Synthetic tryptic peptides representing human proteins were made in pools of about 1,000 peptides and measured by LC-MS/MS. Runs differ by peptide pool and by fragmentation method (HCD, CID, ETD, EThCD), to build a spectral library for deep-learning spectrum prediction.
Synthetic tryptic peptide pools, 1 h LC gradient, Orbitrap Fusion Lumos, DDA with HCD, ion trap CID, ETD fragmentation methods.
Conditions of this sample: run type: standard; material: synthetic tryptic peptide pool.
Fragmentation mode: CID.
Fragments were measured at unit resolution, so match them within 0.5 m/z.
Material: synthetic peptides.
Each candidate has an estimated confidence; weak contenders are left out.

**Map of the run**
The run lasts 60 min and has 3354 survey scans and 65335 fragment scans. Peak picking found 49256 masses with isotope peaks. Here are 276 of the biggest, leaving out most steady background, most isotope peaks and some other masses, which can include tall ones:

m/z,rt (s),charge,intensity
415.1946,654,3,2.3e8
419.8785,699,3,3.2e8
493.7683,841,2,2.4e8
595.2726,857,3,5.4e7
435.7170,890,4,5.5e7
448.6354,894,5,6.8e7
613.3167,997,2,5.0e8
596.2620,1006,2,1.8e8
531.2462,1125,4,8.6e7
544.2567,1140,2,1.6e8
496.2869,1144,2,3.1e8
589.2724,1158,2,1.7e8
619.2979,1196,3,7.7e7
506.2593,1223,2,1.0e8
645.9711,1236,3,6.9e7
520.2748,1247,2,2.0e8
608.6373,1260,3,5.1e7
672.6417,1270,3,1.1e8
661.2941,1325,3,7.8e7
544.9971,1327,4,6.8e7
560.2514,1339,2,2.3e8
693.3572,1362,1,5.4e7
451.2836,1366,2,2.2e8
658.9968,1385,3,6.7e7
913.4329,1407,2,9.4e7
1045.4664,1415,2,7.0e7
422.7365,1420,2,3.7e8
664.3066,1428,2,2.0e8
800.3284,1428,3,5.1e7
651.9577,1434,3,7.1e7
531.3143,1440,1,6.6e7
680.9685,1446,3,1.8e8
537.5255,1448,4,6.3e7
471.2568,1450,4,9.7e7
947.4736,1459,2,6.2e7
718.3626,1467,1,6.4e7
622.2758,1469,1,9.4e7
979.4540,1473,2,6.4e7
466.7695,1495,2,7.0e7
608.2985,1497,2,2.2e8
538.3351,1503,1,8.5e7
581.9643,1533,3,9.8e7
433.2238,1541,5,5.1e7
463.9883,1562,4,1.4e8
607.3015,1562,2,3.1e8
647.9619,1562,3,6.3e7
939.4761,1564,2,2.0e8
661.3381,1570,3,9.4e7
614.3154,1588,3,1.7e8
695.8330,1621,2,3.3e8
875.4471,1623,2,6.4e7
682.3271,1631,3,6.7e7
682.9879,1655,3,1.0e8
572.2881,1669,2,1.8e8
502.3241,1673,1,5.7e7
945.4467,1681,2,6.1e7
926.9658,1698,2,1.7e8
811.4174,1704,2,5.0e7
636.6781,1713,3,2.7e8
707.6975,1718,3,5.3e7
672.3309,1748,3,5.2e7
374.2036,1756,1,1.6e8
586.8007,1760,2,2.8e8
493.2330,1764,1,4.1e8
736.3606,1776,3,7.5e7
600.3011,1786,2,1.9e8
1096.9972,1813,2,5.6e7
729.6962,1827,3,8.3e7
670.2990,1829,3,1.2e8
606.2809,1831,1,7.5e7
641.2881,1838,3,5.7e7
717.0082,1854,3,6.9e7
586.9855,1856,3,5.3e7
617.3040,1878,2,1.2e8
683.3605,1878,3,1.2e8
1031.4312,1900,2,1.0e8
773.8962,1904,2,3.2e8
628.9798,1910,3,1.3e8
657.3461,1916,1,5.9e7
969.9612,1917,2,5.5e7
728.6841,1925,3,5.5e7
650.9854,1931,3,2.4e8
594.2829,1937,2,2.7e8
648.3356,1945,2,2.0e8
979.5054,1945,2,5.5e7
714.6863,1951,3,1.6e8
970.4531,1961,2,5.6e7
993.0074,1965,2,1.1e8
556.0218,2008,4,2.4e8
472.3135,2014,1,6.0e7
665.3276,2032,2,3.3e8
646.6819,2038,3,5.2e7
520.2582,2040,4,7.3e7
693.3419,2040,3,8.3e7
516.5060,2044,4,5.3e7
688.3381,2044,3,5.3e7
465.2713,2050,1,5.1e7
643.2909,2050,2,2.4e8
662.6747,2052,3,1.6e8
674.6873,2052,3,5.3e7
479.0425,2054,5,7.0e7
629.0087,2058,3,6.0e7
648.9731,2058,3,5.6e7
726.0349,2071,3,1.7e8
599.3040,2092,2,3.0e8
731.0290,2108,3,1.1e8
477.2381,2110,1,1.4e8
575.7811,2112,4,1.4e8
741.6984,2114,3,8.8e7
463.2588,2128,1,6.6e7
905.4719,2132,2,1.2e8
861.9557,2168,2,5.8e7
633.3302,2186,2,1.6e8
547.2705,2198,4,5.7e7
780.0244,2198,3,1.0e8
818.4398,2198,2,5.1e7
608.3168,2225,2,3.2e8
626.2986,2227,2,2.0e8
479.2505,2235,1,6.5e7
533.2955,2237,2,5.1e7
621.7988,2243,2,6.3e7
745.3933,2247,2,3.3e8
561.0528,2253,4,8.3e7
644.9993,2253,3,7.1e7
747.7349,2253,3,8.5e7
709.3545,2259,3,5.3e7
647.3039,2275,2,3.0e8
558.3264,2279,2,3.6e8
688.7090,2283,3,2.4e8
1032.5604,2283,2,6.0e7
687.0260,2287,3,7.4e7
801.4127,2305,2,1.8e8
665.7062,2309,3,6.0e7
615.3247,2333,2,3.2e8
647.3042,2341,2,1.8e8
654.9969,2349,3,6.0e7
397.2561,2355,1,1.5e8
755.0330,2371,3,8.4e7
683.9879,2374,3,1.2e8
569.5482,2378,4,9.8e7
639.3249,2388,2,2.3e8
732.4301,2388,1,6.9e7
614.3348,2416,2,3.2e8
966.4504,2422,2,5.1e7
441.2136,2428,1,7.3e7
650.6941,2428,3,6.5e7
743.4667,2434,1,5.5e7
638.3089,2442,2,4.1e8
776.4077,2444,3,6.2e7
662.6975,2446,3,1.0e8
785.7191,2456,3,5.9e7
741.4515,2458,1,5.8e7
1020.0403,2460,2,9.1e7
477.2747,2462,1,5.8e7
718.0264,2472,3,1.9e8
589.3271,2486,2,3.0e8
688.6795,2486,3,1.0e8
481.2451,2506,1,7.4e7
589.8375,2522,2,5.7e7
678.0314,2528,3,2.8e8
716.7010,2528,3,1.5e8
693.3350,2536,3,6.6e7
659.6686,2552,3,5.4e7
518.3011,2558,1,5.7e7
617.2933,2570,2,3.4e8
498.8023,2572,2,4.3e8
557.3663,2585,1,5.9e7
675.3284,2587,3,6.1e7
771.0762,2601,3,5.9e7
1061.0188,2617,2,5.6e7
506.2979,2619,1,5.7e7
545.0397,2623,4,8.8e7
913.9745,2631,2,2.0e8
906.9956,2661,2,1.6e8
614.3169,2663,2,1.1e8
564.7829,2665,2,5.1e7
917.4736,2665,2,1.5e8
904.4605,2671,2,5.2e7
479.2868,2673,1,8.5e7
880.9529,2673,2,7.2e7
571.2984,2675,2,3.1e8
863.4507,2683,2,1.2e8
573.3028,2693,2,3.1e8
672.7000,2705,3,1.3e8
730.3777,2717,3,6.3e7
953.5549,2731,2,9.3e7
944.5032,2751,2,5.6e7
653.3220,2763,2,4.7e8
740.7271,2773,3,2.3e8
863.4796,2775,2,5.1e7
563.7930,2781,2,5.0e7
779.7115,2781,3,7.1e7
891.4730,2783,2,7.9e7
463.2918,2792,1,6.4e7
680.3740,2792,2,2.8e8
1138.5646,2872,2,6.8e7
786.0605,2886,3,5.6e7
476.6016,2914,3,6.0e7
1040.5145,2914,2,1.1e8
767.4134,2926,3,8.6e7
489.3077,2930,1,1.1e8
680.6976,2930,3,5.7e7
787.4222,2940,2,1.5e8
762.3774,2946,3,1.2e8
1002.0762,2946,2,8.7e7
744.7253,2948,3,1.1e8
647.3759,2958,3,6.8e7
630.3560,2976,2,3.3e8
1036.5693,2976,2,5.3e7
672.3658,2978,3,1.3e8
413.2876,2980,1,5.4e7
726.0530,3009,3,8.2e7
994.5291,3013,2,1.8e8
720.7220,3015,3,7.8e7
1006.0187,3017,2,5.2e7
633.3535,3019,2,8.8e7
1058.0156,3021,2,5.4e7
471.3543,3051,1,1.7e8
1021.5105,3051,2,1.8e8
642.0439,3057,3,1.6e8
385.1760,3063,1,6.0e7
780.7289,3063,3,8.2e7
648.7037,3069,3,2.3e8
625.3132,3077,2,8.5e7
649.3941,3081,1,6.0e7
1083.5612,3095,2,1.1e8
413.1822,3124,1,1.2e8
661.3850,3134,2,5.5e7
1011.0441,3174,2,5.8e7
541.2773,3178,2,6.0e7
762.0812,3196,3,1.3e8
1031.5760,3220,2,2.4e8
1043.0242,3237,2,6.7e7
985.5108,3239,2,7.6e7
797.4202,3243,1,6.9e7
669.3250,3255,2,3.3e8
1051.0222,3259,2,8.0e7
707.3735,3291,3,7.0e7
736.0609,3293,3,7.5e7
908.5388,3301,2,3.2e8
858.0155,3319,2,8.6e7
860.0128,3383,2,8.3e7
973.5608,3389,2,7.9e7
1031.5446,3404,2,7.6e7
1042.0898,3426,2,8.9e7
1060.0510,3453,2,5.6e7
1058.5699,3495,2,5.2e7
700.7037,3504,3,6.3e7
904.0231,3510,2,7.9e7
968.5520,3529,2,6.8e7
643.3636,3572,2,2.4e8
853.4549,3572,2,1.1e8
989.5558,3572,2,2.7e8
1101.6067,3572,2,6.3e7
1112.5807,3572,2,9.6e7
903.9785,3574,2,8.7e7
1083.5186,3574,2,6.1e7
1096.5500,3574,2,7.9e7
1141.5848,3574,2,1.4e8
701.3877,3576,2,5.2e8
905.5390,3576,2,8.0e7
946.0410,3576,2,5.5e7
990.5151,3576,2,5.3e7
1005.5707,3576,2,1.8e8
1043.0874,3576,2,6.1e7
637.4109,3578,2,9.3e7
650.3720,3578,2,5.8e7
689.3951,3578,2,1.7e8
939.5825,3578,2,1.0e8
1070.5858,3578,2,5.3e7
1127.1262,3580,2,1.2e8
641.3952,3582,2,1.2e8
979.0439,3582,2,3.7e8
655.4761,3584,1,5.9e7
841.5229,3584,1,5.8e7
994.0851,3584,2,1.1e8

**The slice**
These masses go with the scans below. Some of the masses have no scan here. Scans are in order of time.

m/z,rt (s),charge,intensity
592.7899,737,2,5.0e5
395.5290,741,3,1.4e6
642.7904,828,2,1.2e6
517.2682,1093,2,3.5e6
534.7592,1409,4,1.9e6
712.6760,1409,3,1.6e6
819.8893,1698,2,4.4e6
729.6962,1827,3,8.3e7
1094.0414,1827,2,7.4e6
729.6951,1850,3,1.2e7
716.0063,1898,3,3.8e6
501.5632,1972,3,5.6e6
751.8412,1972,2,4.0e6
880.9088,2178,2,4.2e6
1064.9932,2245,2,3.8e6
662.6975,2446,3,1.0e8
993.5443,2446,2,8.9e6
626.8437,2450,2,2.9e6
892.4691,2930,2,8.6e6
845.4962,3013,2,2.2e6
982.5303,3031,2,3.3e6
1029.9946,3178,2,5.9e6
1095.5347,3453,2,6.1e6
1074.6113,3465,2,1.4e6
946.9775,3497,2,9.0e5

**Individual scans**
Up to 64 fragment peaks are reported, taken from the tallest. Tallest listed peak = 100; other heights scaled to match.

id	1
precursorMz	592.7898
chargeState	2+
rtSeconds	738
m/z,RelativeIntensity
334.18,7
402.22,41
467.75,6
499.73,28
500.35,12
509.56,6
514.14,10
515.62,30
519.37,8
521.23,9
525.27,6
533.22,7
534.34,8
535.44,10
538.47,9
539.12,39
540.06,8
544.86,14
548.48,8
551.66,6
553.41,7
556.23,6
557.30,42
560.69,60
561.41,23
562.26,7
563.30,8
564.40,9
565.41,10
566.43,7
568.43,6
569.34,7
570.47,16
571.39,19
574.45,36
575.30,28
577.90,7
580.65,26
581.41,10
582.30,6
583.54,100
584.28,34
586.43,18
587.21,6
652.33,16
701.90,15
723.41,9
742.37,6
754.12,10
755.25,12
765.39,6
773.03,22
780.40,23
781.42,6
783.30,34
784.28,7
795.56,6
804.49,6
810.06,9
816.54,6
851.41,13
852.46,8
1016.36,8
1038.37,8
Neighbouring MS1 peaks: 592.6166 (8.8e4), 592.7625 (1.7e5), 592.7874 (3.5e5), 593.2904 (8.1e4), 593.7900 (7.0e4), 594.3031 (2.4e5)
Top candidate: ADM[+15.9949]AGALHPSAK
Estimated probability: 0.99
Interpreted peaks:
- 402.22: y4
- 539.12: y5
- 652.33: y6
- 723.41: y7
- 780.40: y8
- 851.41: y9
- 499.73: y10^2+
- 557.30: y11^2+
- 334.18: b3
- 533.22: b6
- 783.30: b8
- 1038.37: b11
- 521.23: y5-18
- 765.39: b8-18
- 583.54: prec-18^2+
- 540.06: y5 isotope
- 781.42: y8 isotope
- 784.28: b8 isotope

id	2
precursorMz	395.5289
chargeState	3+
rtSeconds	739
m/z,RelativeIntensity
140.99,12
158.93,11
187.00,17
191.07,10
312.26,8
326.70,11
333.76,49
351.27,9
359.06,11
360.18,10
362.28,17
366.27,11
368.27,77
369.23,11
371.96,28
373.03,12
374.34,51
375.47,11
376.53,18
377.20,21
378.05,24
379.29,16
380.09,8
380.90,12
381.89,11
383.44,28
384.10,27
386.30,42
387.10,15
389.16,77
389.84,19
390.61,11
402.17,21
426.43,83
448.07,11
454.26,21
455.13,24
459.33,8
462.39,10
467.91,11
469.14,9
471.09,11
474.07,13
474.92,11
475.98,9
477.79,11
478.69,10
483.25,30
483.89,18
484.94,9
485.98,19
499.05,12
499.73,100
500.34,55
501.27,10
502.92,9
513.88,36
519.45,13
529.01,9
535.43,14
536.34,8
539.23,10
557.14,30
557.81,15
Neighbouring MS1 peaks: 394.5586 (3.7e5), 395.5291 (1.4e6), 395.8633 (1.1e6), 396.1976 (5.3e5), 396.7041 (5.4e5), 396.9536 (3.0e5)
Same neutral mass as scan 1, at another charge and at about the same time. Shared peaks include scan 1's y4, y5 and y10^2+.
Top candidate: ADM[+15.9949]AGALHPSAK
Estimated probability: 0.99
Interpreted peaks:
- 402.17: y4
- 539.23: y5
- 326.70: y6^2+
- 362.28: y7^2+
- 426.43: y9^2+
- 499.73: y10^2+
- 187.00: b2

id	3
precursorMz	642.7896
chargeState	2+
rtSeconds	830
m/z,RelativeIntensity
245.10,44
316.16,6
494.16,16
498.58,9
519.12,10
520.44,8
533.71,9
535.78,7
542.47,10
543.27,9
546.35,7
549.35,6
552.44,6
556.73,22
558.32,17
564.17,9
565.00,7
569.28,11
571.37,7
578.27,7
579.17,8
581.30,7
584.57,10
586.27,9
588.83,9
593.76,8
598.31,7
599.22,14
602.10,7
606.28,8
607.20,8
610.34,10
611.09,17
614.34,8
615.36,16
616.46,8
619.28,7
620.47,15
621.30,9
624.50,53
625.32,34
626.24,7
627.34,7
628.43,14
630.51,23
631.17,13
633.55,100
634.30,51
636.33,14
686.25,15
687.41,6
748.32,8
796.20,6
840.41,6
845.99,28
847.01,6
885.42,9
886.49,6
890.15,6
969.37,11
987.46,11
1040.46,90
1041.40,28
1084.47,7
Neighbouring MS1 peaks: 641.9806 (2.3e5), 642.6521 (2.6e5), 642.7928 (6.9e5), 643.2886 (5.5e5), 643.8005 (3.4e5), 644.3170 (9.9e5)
Top candidate: LSSSSHPGSEAPE
Estimated probability: 0.99
Interpreted peaks:
- 245.10: y2
- 316.16: y3
- 686.25: y7
- 1084.47: y11
- 586.27: y12^2+
- 599.22: b6
- 840.41: b9
- 969.37: b10
- 1040.46: b11
- 569.28: b12^2+
- 581.30: b6-18
- 633.55: prec-18^2+
- 687.41: y7 isotope
- 1041.40: b11 isotope

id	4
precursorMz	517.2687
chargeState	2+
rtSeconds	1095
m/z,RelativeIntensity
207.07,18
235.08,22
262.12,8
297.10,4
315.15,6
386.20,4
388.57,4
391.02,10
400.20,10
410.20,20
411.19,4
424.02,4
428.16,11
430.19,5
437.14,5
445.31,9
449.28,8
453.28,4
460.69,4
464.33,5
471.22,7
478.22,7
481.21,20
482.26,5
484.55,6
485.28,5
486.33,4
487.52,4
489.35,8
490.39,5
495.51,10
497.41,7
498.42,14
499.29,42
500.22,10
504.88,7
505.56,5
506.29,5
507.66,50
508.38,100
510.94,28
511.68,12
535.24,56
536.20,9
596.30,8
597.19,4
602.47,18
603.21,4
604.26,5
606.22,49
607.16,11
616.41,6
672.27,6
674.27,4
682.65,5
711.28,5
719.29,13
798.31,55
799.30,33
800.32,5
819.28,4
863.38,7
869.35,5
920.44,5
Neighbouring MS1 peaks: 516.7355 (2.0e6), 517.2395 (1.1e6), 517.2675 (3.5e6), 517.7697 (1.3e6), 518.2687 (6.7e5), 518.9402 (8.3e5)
Top candidate: LGGSLAGSESR
Estimated probability: 0.99
Interpreted peaks:
- 262.12: y2
- 391.02: y3
- 478.22: y4
- 535.24: y5
- 606.22: y6
- 719.29: y7
- 863.38: y9
- 920.44: y10
- 460.69: y10^2+
- 315.15: b4
- 428.16: b5
- 499.29: b6
- 297.10: b4-18
- 410.20: b5-18
- 481.21: b6-18
- 400.20: a5
- 471.22: a6
- 508.38: prec-18^2+
- 411.19: b5-18 isotope
- 482.26: b6-18 isotope
- 500.22: b6 isotope
- 536.20: y5 isotope
- 607.16: y6 isotope

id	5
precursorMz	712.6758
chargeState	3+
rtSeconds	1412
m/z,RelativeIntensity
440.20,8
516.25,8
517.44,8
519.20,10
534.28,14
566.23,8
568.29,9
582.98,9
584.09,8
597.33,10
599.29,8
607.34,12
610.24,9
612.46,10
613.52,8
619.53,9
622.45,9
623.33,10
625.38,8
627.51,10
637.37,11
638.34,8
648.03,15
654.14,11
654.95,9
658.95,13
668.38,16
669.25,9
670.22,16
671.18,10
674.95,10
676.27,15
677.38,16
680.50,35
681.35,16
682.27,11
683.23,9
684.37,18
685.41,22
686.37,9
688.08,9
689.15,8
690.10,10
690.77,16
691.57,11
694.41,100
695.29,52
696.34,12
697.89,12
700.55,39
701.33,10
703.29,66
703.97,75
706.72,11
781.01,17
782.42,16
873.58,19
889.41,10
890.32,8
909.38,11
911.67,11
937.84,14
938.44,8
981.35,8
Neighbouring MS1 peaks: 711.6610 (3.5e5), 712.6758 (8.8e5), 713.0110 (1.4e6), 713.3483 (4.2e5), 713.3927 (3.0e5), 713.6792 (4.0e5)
Top candidate: TEC[+57.0215]GKSFIQSSELTQHQR
Estimated probability: 0.90
Interpreted peaks:
- 440.20: y3
- 568.29: y4
- 782.42: y6
- 607.34: y10^2+
- 781.01: y13^2+
- 873.58: y15^2+

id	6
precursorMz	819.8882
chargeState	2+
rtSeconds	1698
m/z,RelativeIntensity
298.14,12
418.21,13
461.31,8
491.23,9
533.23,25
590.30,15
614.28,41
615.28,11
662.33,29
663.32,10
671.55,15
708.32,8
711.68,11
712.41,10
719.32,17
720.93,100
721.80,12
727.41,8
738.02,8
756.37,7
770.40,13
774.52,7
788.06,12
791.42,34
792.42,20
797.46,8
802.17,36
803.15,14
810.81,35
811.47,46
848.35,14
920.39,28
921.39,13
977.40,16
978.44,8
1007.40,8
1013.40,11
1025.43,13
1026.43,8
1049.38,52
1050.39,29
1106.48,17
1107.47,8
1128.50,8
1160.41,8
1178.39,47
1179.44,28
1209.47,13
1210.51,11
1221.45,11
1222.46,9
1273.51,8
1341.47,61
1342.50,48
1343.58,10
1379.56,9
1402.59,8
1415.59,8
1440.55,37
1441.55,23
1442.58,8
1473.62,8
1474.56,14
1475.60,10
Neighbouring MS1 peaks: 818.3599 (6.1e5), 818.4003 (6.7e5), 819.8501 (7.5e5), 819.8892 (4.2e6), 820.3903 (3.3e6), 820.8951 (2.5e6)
Top candidate: VVVYEEEEEDGTLK
Estimated probability: 0.99
Interpreted peaks:
- 418.21: y4
- 533.23: y5
- 662.33: y6
- 791.42: y7
- 920.39: y8
- 1049.38: y9
- 1178.39: y10
- 1341.47: y11
- 671.55: y11^2+
- 1440.55: y12
- 720.93: y12^2+
- 770.40: y13^2+
- 298.14: b3
- 461.31: b4
- 590.30: b5
- 719.32: b6
- 848.35: b7
- 977.40: b8
- 1106.48: b9
- 1221.45: b10
- 1379.56: b12
- 1160.41: y10-18
- 1474.56: b13-18
- 810.81: prec-18^2+
- 663.32: y6 isotope
- 792.42: y7 isotope
- 921.39: y8 isotope
- 978.44: b8 isotope
- 1050.39: y9 isotope
- 1107.47: b9 isotope
- 1179.44: y10 isotope
- 1222.46: b10 isotope
- 1342.50: y11 isotope
- 1441.55: y12 isotope
- 1475.60: b13-18 isotope

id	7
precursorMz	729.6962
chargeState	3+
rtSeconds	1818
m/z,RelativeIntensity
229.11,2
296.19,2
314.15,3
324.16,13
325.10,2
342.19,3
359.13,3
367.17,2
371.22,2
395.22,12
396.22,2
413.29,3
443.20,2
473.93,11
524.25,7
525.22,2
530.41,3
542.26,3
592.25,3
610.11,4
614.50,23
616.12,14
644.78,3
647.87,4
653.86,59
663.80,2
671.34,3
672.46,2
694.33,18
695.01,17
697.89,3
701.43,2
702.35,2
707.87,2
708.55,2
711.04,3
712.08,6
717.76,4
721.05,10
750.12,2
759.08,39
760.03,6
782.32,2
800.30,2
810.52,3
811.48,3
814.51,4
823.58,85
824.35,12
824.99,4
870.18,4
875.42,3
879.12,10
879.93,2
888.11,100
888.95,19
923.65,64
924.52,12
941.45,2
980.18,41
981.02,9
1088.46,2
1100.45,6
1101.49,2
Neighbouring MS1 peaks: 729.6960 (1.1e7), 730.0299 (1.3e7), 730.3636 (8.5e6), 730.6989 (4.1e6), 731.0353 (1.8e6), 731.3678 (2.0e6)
Top candidate: EVLAEEEC[+57.0215]PALGTQERLSR
Estimated probability: 0.99
Interpreted peaks:
- 473.93: y8^2+
- 530.41: y9^2+
- 614.50: y11^2+
- 694.33: y12^2+
- 759.08: y13^2+
- 823.58: y14^2+
- 888.11: y15^2+
- 923.65: y16^2+
- 616.12: y16^3+
- 980.18: y17^2+
- 653.86: y17^3+
- 229.11: b2
- 342.19: b3
- 413.29: b4
- 542.26: b5
- 671.34: b6
- 800.30: b7
- 879.12: y15-18^2+
- 324.16: b3-18
- 524.25: b5-18
- 782.32: b7-18
- 314.15: a3
- 395.22: b4-18 or y6^2+
- 525.22: b5-18 isotope

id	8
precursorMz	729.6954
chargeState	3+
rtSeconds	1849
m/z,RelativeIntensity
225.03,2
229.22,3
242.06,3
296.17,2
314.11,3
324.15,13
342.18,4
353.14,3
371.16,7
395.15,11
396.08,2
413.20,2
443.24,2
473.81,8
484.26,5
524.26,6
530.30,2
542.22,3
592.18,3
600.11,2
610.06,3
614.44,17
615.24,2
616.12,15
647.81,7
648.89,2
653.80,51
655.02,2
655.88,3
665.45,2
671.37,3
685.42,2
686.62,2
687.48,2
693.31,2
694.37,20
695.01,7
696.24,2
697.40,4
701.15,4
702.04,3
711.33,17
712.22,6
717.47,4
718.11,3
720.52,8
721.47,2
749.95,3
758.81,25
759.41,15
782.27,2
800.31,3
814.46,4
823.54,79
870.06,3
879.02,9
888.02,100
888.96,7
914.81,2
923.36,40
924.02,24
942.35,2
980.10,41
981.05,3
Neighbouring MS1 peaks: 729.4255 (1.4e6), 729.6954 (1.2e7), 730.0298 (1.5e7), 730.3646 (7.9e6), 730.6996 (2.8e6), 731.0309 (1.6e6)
The same precursor as scan 7. Shared peaks include that scan's y12^2+, y13^2+, y14^2+, y15^2+, y16^2+, y16^3+, y17^2+ and y17^3+.
Top candidate: EVLAEEEC[+57.0215]PALGTQERLSR
Estimated probability: 0.99
Interpreted peaks:
- 530.30: y9^2+
- 614.44: y11^2+
- 694.37: y12^2+
- 758.81: y13^2+
- 823.54: y14^2+
- 888.02: y15^2+
- 923.36: y16^2+
- 616.12: y16^3+
- 980.10: y17^2+
- 653.80: y17^3+
- 229.22: b2
- 342.18: b3
- 413.20: b4
- 542.22: b5
- 671.37: b6
- 800.31: b7
- 879.02: y15-18^2+
- 324.15: b3-18
- 524.26: b5-18
- 395.15: b4-18 or y6^2+

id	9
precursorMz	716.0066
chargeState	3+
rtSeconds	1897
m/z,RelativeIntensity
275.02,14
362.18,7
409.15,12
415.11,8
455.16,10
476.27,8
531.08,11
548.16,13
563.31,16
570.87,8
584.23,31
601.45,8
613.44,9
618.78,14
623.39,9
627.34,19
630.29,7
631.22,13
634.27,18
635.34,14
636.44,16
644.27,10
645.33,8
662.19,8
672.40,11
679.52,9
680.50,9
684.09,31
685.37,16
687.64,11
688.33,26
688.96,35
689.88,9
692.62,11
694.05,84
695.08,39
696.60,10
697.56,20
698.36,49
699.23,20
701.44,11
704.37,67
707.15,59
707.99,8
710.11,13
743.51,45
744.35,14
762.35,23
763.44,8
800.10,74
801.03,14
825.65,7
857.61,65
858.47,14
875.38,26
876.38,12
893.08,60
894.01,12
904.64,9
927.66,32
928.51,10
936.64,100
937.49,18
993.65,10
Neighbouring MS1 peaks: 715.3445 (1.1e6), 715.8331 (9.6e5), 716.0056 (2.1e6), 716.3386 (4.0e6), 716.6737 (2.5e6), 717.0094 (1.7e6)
Top candidate: C[+57.0215]NSADLVNM[+15.9949]HILQASTAER
Estimated probability: 0.99
Interpreted peaks:
- 476.27: y4
- 634.27: y6
- 762.35: y7
- 875.38: y8
- 694.05: y12^2+
- 743.51: y13^2+
- 800.10: y14^2+
- 857.61: y15^2+
- 893.08: y16^2+
- 936.64: y17^2+
- 993.65: y18^2+
- 275.02: b2
- 362.18: b3
- 548.16: b5
- 636.44: b11^2+
- 415.11: b4-18
- 531.08: b5-17
- 644.27: b6-17
- 570.87: b10-18^2+
- 563.31: y5 or y10^2+
- 710.11: prec-18^3+
- 763.44: y7 isotope
- 876.38: y8 isotope

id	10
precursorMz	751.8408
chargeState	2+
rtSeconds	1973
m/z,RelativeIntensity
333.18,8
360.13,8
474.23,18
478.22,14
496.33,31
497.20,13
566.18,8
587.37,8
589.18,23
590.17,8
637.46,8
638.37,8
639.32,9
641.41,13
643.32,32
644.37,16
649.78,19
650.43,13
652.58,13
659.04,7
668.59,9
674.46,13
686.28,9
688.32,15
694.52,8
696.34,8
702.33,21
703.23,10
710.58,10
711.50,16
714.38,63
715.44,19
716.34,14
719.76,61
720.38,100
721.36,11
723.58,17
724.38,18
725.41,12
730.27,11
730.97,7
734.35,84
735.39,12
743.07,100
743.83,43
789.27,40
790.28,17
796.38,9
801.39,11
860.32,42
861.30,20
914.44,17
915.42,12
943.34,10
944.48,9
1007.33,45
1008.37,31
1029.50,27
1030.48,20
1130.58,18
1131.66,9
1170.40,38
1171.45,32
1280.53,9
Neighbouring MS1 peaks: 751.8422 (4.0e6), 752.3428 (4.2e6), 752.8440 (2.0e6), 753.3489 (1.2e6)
Top candidate: GFKYFASLDNHM[+15.9949]G
Estimated probability: 0.99
Interpreted peaks:
- 360.13: y3
- 474.23: y4
- 589.18: y5
- 702.33: y6
- 789.27: y7
- 860.32: y8
- 1007.33: y9
- 1170.40: y10
- 649.78: y11^2+
- 723.58: y12^2+
- 333.18: b3
- 496.33: b4
- 643.32: b5
- 714.38: b6
- 801.39: b7
- 914.44: b8
- 1029.50: b9
- 478.22: b4-18
- 696.34: b6-18
- 1280.53: b11 or y11-18
- 743.07: prec-18^2+
- 497.20: b4 isotope
- 590.17: y5 isotope
- 644.37: b5 isotope
- 703.23: y6 isotope
- 715.44: b6 isotope
- 790.28: y7 isotope
- 861.30: y8 isotope
- 915.42: b8 isotope
- 1008.37: y9 isotope
- 1030.48: b9 isotope
- 1171.45: y10 isotope

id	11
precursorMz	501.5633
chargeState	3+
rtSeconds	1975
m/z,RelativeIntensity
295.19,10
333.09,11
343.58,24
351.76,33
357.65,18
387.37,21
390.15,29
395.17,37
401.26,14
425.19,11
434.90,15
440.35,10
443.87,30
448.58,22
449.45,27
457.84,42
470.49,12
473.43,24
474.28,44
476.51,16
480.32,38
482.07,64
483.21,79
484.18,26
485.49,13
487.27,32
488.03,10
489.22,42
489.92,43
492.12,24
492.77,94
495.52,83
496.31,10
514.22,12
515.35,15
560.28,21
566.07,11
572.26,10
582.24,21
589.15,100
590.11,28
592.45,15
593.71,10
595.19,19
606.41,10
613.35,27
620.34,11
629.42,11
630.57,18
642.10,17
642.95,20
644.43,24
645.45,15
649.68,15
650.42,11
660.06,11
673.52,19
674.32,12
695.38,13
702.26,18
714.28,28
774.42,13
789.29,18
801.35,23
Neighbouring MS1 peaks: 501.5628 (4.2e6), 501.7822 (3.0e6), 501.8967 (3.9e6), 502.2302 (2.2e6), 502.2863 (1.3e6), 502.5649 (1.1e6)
The same neutral mass as scan 10, in a different charge state and at about the same time. The peaks in common include that scan's b3, b7, y4, y5, y6, y7 and y11^2+.
Top candidate: GFKYFASLDNHM[+15.9949]G
Estimated probability: 0.99
Interpreted peaks:
- 474.28: y4
- 589.15: y5
- 702.26: y6
- 351.76: y6^2+
- 789.29: y7
- 395.17: y7^2+
- 649.68: y11^2+
- 333.09: b3
- 357.65: b6^2+
- 801.35: b7
- 401.26: b7^2+
- 457.84: b8^2+
- 515.35: b9^2+
- 714.28: b6 or b12^2+
- 590.11: y5 isotope

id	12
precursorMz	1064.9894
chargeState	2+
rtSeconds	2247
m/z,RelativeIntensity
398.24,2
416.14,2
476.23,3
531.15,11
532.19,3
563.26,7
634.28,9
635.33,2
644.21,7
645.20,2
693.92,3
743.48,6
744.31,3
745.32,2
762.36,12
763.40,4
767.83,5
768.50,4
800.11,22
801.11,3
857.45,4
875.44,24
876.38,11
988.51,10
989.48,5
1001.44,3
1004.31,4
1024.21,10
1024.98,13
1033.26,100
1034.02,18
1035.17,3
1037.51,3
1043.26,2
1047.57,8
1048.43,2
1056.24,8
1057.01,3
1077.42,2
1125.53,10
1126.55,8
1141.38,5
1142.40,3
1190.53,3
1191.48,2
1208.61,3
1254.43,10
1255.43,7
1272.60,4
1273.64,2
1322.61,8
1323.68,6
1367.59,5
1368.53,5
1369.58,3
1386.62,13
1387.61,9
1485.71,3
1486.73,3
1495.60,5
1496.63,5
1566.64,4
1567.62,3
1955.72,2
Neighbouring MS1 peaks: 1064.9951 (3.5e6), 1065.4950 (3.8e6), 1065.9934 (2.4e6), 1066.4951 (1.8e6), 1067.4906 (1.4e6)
Against scan 9, the neutral mass is about 17.03 Da lighter. Recurring here: scan 9's y4, y6, y7, y8, y12^2+ and y14^2+. Moved by the same mass: scan 9's b5 to 531.15.
Top candidate: C[+57.0215]N[-17.0265]SADLVNM[+15.9949]HILQASTAER
Estimated probability: 0.70
Interpreted peaks:
- 476.23: y4
- 563.26: y5
- 634.28: y6
- 762.36: y7
- 875.44: y8
- 988.51: y9
- 1125.53: y10
- 1272.60: y11
- 1386.62: y12
- 693.92: y12^2+
- 1485.71: y13
- 800.11: y14^2+
- 416.14: b4
- 531.15: b5
- 644.21: b6
- 1004.31: b9
- 1141.38: b10
- 1254.43: b11
- 1367.59: b12
- 1495.60: b13
- 1566.64: b14
- 1056.24: prec-18^2+
- 532.19: b5 isotope
- 635.33: y6 isotope
- 645.20: b6 isotope
- 763.40: y7 isotope
- 876.38: y8 isotope
- 989.48: y9 isotope
- 1126.55: y10 isotope
- 1142.40: b10 isotope
- 1255.43: b11 isotope
- 1273.64: y11 isotope
- 1368.53: b12 isotope
- 1387.61: y12 isotope
- 1486.73: y13 isotope
- 1496.63: b13 isotope
- 1567.62: b14 isotope

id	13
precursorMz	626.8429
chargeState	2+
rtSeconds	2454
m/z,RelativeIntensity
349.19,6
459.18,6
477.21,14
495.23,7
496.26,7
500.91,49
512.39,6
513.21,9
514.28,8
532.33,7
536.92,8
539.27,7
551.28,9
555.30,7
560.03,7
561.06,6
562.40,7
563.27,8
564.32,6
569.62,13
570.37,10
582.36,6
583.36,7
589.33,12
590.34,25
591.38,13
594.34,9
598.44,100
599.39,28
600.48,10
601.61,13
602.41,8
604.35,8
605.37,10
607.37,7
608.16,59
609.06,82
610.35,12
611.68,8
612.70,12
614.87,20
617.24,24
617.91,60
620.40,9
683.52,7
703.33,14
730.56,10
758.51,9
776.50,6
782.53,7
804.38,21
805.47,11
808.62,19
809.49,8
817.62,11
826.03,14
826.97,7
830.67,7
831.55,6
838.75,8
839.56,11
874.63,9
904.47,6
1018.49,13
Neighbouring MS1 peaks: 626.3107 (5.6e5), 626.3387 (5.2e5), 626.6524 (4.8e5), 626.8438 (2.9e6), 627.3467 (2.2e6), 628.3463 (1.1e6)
Top candidate: FSTLTLLQDSK
Estimated probability: 0.99
Interpreted peaks:
- 349.19: y3
- 477.21: y4
- 590.34: y5
- 703.33: y6
- 804.38: y7
- 1018.49: y9
- 776.50: b7
- 904.47: b8
- 500.91: y9-18^2+
- 532.33: b5-18
- 617.91: prec-18^2+
- 805.47: y7 isotope

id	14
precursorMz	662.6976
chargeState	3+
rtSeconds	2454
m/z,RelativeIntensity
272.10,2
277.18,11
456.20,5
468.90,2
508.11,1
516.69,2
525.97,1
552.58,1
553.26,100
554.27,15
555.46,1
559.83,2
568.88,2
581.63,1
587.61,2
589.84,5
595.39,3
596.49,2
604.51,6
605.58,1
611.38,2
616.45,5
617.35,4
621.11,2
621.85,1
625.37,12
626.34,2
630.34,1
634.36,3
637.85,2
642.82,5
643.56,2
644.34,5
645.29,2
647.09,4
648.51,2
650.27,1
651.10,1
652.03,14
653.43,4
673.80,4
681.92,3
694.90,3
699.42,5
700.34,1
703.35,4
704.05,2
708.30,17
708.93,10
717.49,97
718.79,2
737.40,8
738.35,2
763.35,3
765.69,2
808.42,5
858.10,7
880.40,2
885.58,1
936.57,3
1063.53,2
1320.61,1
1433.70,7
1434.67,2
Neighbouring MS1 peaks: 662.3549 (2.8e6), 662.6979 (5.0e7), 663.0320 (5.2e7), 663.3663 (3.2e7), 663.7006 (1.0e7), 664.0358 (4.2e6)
Top candidate: EQHLAALSSLQAALPPSPR
Estimated probability: 0.99
Interpreted peaks:
- 272.10: y2
- 456.20: y4
- 553.26: y5
- 277.18: y5^2+
- 737.40: y7
- 808.42: y8
- 936.57: y9
- 568.88: y11^2+
- 763.35: b7
- 589.84: b11^2+
- 625.37: b12^2+
- 1320.61: b13
- 1433.70: b14
- 717.49: b14^2+
- 858.10: b17^2+
- 616.45: b12-18^2+
- 652.03: b13-18^2+
- 708.30: b14-18^2+
- 554.27: y5 isotope
- 738.35: y7 isotope
- 1434.67: b14 isotope

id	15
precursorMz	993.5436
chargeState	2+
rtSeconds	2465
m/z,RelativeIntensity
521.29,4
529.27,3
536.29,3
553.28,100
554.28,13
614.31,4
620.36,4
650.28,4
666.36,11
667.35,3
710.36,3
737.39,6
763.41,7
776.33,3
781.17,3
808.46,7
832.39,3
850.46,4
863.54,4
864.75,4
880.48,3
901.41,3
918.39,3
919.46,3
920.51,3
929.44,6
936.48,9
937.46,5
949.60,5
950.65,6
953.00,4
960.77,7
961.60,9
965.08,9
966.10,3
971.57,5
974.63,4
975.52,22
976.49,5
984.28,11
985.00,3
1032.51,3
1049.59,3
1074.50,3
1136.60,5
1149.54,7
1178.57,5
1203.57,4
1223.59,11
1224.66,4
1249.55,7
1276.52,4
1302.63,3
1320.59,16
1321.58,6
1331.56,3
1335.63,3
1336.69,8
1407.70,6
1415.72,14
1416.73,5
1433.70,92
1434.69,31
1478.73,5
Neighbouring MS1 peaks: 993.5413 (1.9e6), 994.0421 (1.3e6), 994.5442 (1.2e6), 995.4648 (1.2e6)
The same neutral mass as scan 14, at another charge and at about the same time. Shared peaks include scan 14's b7, b13, b14, y5, y7, y8 and y9.
Top candidate: EQHLAALSSLQAALPPSPR
Estimated probability: 0.99
Interpreted peaks:
- 553.28: y5
- 666.36: y6
- 737.39: y7
- 808.46: y8
- 936.48: y9
- 1049.59: y10
- 1136.60: y11
- 1223.59: y12
- 1336.69: y13
- 1407.70: y14
- 1478.73: y15
- 650.28: b6
- 763.41: b7
- 850.46: b8
- 937.46: b9
- 1178.57: b11
- 1249.55: b12
- 1320.59: b13
- 1433.70: b14
- 536.29: y5-17
- 918.39: y9-18
- 832.39: b8-18
- 1302.63: b13-18
- 1415.72: b14-18
- 984.28: prec-18^2+
- 554.28: y5 isotope
- 667.35: y6 isotope
- 1224.66: y12 isotope
- 1321.58: b13 isotope
- 1434.69: b14 isotope

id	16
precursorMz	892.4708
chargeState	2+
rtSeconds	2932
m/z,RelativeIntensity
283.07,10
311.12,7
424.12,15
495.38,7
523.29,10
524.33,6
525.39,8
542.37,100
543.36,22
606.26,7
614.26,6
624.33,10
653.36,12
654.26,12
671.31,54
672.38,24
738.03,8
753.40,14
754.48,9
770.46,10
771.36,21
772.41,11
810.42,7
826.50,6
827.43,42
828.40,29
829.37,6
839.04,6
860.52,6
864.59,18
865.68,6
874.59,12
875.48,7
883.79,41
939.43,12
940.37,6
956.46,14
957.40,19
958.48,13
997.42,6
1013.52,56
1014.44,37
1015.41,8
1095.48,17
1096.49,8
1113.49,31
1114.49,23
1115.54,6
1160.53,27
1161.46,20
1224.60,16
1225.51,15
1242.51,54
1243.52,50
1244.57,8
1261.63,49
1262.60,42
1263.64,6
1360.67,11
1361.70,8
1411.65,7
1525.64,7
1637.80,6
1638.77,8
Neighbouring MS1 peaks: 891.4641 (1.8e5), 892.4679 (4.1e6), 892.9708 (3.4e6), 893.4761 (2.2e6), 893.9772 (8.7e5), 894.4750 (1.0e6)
Top candidate: YFLVTFGEGVEPANLK
Estimated probability: 0.99
Interpreted peaks:
- 542.37: y5
- 671.31: y6
- 770.46: y7
- 827.43: y8
- 956.46: y9
- 1013.52: y10
- 1160.53: y11
- 1261.63: y12
- 1360.67: y13
- 311.12: b2
- 424.12: b3
- 523.29: b4
- 624.33: b5
- 771.36: b6
- 828.40: b7
- 957.40: b8
- 1113.49: b10
- 1242.51: b11
- 1637.80: b15
- 653.36: y6-18
- 654.26: y6-17
- 606.26: b5-18
- 997.42: b9-17
- 1095.48: b10-18
- 1224.60: b11-18
- 283.07: a2
- 495.38: a4
- 753.40: y7-17 or b6-18
- 939.43: b8-18 or y9-17
- 883.79: prec-18^2+
- 543.36: y5 isotope
- 672.38: y6 isotope
- 772.41: b6 isotope
- 829.37: b7 isotope
- 958.48: b8 isotope
- 1096.49: b10-18 isotope
- 1114.49: b10 isotope
- 1161.46: y11 isotope
- 1225.51: b11-18 isotope
- 1243.52: b11 isotope
- 1262.60: y12 isotope
- 1361.70: y13 isotope

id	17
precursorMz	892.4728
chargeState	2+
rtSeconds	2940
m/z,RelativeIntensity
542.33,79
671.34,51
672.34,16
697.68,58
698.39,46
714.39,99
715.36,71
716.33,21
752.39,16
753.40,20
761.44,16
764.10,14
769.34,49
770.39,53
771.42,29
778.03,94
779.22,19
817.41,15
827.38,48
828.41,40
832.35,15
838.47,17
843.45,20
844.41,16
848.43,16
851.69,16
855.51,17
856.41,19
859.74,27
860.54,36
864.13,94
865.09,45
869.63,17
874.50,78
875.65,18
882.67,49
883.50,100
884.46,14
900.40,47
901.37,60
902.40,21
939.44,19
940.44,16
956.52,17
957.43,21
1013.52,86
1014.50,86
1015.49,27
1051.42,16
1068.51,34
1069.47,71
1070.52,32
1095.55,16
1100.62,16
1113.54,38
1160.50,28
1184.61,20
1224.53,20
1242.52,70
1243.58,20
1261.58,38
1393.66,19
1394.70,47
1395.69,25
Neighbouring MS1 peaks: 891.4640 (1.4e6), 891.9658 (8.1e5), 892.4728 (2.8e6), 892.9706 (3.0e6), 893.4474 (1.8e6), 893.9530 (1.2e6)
The same precursor as scan 16 and at about the same time. Recurring here: that scan's y5, y6, y7, y8, y9, y10, y11 and y12.
Top candidate: YFLVTFGEGVEPANLK
Estimated probability: 0.90
Interpreted peaks:
- 542.33: y5
- 671.34: y6
- 770.39: y7
- 827.38: y8
- 956.52: y9
- 1013.52: y10
- 1160.50: y11
- 1261.58: y12
- 771.42: b6
- 957.43: b8
- 1014.50: b9
- 1113.54: b10
- 1242.52: b11
- 752.39: y7-18
- 1095.55: b10-18
- 1224.53: b11-18
- 753.40: b6-18 or y7-17
- 939.44: b8-18 or y9-17
- 883.50: prec-18^2+
- 672.34: y6 isotope
- 1015.49: b9 isotope

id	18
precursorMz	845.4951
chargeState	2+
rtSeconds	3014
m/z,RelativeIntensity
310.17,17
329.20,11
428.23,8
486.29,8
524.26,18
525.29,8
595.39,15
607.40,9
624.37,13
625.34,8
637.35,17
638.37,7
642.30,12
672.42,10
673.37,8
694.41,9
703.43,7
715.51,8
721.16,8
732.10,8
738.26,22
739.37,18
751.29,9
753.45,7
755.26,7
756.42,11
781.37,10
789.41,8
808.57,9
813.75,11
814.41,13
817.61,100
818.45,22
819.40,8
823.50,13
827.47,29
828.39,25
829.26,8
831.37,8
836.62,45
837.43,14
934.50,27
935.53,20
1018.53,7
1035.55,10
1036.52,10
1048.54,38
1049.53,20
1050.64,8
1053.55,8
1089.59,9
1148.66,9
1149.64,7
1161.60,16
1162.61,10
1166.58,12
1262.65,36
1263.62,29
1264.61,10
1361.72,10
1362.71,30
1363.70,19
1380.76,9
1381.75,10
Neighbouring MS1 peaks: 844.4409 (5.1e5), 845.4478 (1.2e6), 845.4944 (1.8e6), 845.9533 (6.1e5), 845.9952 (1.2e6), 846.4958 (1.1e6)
Top candidate: TNLVTINPSIITLKY
Estimated probability: 0.99
Interpreted peaks:
- 310.17: y2
- 524.26: y4
- 637.35: y5
- 837.43: y7
- 934.50: y8
- 1048.54: y9
- 1161.60: y10
- 1262.65: y11
- 1361.72: y12
- 329.20: b3
- 428.23: b4
- 642.30: b6
- 756.42: b7
- 1053.55: b10
- 1166.58: b11
- 1380.76: b13
- 624.37: b6-18
- 1035.55: b10-18
- 1036.52: b10-17
- 1148.66: b11-18
- 1362.71: b13-18
- 836.62: prec-18^2+
- 525.29: y4 isotope
- 638.37: y5 isotope
- 935.53: y8 isotope
- 1049.53: y9 isotope
- 1162.61: y10 isotope
- 1263.62: y11 isotope
- 1381.75: b13 isotope

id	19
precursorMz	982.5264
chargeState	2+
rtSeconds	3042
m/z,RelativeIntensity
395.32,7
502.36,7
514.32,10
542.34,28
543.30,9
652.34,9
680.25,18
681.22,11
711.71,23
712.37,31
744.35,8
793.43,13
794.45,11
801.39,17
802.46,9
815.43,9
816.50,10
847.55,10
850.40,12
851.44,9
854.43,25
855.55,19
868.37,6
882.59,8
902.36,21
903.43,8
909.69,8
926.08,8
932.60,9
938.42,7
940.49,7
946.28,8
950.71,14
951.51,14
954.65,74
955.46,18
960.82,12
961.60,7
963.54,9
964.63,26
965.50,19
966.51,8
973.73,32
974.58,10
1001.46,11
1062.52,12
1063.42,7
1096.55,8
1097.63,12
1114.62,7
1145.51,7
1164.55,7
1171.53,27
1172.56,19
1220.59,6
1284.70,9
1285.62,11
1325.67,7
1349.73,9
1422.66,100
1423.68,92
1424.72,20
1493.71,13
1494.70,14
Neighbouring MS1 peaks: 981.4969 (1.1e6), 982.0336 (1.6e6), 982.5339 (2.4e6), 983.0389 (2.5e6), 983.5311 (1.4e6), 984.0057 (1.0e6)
Top candidate: FPLLAPPTNYGLYEQLK
Estimated probability: 0.90
Interpreted peaks:
- 680.25: y5
- 793.43: y6
- 850.40: y7
- 1325.67: y11
- 1422.66: y12
- 1493.71: y13
- 542.34: b5
- 951.51: b9
- 1114.62: b10
- 1171.53: b11
- 1284.70: b12
- 1096.55: b10-18
- 514.32: a5
- 973.73: prec-18^2+
- 543.30: b5 isotope
- 681.22: y5 isotope
- 1172.56: b11 isotope
- 1423.68: y12 isotope
- 1494.70: y13 isotope

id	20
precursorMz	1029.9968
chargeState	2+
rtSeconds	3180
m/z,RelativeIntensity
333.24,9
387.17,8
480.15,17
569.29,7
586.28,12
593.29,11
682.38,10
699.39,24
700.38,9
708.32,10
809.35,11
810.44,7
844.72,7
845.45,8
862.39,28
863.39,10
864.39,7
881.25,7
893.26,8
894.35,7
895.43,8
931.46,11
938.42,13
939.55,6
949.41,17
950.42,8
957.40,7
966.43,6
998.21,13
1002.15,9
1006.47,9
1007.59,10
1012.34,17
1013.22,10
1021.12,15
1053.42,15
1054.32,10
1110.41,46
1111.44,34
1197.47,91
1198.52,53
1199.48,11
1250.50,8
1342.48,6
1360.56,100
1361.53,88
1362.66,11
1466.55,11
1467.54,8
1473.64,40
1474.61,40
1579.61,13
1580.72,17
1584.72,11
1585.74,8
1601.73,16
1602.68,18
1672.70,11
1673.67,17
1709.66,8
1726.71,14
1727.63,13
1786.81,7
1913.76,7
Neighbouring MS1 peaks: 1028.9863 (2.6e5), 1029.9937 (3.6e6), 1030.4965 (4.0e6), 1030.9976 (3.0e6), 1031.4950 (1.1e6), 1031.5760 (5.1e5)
Top candidate: LC[+57.0215]LAQLYSGDETDLFWK
Estimated probability: 0.99
Interpreted peaks:
- 333.24: y2
- 480.15: y3
- 593.29: y4
- 708.32: y5
- 809.35: y6
- 938.42: y7
- 1053.42: y8
- 1110.41: y9
- 1197.47: y10
- 1360.56: y11
- 1473.64: y12
- 1601.73: y13
- 1672.70: y14
- 893.26: y15^2+
- 387.17: b3
- 586.28: b5
- 699.39: b6
- 862.39: b7
- 949.41: b8
- 1006.47: b9
- 1250.50: b11
- 1466.55: b13
- 1579.61: b14
- 1726.71: b15
- 1342.48: y11-18
- 1584.72: y13-17
- 569.29: b5-17
- 682.38: b6-17
- 845.45: b7-17
- 931.46: b8-18
- 1709.66: b15-17
- 1021.12: prec-18^2+
- 700.38: b6 isotope
- 810.44: y6 isotope
- 863.39: b7 isotope
- 939.55: y7 isotope
- 950.42: b8 isotope
- 1054.32: y8 isotope
- 1111.44: y9 isotope
- 1198.52: y10 isotope
- 1361.53: y11 isotope
- 1467.54: b13 isotope
- 1474.61: y12 isotope
- 1585.74: y13-17 isotope
- 1602.68: y13 isotope
- 1727.63: b15 isotope

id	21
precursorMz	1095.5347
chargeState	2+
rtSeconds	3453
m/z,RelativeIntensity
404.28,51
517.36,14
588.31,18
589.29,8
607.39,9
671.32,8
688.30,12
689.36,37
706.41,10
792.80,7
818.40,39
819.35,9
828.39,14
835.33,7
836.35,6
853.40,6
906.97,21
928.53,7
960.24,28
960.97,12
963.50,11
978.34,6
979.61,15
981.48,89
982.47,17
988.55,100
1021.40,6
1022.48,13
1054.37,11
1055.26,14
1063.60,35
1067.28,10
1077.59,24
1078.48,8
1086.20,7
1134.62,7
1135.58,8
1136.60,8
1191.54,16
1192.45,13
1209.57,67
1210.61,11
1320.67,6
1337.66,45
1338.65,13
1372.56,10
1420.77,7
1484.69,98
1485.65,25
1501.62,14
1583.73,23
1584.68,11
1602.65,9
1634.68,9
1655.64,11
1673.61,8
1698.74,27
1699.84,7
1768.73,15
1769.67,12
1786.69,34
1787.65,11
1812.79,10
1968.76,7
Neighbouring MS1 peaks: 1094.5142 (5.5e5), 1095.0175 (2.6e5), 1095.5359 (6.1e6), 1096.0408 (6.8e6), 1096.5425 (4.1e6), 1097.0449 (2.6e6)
Top candidate: TLYNDVM[+15.9949]QDIYETAISLGK
Estimated probability: 0.99
Interpreted peaks:
- 404.28: y4
- 517.36: y5
- 588.31: y6
- 689.36: y7
- 818.40: y8
- 981.48: y9
- 1209.57: y11
- 1337.66: y12
- 1484.69: y13
- 1583.73: y14
- 1698.74: y15
- 1812.79: y16
- 906.97: y16^2+
- 988.55: y17^2+
- 607.39: b5
- 706.41: b6
- 853.40: b7
- 1372.56: b11
- 1501.62: b12
- 1602.65: b13
- 1673.61: b14
- 1786.69: b15
- 671.32: y7-18
- 1077.59: y10-17
- 1320.67: y12-17
- 979.61: y17-18^2+
- 688.30: b6-18
- 835.33: b7-18
- 1655.64: b14-18
- 1768.73: b15-18
- 1968.76: b17-18
- 963.50: y9-18 or b8-18
- 1191.54: b10-18 or y11-18
- 819.35: y8 isotope
- 982.47: y9 isotope
- 1078.48: y10-17 isotope
- 1210.61: y11 isotope
- 1338.65: y12 isotope
- 1485.65: y13 isotope
- 1699.84: y15 isotope
- 1769.67: b15-18 isotope
- 1787.65: b15 isotope

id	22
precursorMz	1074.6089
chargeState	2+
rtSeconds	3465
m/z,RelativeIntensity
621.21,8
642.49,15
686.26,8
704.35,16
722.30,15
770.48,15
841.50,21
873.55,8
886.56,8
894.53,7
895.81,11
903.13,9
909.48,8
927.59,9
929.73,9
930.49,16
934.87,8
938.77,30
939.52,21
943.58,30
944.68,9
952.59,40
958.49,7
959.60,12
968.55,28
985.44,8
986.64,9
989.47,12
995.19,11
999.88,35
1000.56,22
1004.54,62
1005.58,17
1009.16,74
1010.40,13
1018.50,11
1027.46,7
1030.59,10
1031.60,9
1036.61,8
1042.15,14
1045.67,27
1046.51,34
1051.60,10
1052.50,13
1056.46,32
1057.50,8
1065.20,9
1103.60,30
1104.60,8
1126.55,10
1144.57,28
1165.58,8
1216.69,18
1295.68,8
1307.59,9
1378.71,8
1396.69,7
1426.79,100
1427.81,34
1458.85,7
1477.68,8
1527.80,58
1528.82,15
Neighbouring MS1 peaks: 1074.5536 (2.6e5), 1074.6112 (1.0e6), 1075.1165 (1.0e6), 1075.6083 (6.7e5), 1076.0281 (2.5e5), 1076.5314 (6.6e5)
Top candidate: YTEQVTPLLVYAQRQLLL
Estimated probability: 0.99
Interpreted peaks:
- 642.49: y5
- 770.48: y6
- 841.50: y7
- 1004.54: y8
- 1103.60: y9
- 1216.69: y10
- 1426.79: y12
- 1527.80: y13
- 621.21: b5
- 722.30: b6
- 1144.57: b10
- 1307.59: b11
- 1378.71: b12
- 952.59: b16^2+
- 1009.16: b17^2+
- 704.35: b6-18
- 1027.46: b9-18
- 1126.55: b10-18
- 1005.58: y8 isotope
- 1104.60: y9 isotope
- 1427.81: y12 isotope
- 1528.82: y13 isotope

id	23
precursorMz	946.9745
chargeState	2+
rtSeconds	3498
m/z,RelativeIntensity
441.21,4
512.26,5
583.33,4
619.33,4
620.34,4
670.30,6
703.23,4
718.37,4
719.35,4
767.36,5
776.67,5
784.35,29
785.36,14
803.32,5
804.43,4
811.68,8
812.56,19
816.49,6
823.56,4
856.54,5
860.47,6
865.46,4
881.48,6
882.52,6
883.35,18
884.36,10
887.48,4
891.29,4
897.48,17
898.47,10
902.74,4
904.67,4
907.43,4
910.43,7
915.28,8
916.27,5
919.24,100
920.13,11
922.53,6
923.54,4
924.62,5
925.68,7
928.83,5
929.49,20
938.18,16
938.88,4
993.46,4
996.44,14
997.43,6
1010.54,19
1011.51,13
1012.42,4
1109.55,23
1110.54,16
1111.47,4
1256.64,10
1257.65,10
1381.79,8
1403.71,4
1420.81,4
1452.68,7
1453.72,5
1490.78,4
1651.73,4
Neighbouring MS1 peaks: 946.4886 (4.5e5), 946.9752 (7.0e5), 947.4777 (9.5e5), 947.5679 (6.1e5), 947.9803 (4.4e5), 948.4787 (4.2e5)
Top candidate: DPSSSYFVILNSAAFFK
Estimated probability: 0.99
Interpreted peaks:
- 441.21: y3
- 512.26: y4
- 583.33: y5
- 670.30: y6
- 897.48: y8
- 1010.54: y9
- 1256.64: y11
- 883.35: b8
- 996.44: b9
- 1381.79: b13
- 1452.68: b14
- 767.36: y7-17
- 993.46: y9-17
- 619.33: b6-18
- 865.46: b8-18
- 784.35: y7 or b7
- 1109.55: b10 or y10
- 938.18: prec-18^2+
- 884.36: b8 isotope
- 898.47: y8 isotope
- 997.43: b9 isotope
- 1011.51: y9 isotope
- 1257.65: y11 isotope
- 1453.72: b14 isotope

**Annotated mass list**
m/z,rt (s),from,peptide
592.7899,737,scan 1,ADM[+15.9949]AGALHPSAK
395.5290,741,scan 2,ADM[+15.9949]AGALHPSAK
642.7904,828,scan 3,LSSSSHPGSEAPE
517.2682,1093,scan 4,LGGSLAGSESR
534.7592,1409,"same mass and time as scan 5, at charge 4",TEC[+57.0215]GKSFIQSSELTQHQR
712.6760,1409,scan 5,TEC[+57.0215]GKSFIQSSELTQHQR
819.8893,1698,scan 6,VVVYEEEEEDGTLK
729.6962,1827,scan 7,EVLAEEEC[+57.0215]PALGTQERLSR
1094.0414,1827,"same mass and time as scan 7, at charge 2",EVLAEEEC[+57.0215]PALGTQERLSR
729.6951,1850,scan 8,EVLAEEEC[+57.0215]PALGTQERLSR
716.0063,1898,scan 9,C[+57.0215]NSADLVNM[+15.9949]HILQASTAER
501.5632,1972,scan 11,GFKYFASLDNHM[+15.9949]G
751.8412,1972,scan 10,GFKYFASLDNHM[+15.9949]G
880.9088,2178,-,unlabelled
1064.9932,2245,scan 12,C[+57.0215]N[-17.0265]SADLVNM[+15.9949]HILQASTAER (uncertain)
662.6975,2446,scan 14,EQHLAALSSLQAALPPSPR
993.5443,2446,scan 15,EQHLAALSSLQAALPPSPR
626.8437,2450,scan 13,FSTLTLLQDSK
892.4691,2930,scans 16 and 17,YFLVTFGEGVEPANLK
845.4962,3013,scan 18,TNLVTINPSIITLKY
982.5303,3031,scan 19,FPLLAPPTNYGLYEQLK
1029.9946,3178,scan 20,LC[+57.0215]LAQLYSGDETDLFWK
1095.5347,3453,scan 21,TLYNDVM[+15.9949]QDIYETAISLGK
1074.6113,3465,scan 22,YTEQVTPLLVYAQRQLLL
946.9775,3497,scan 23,DPSSSYFVILNSAAFFK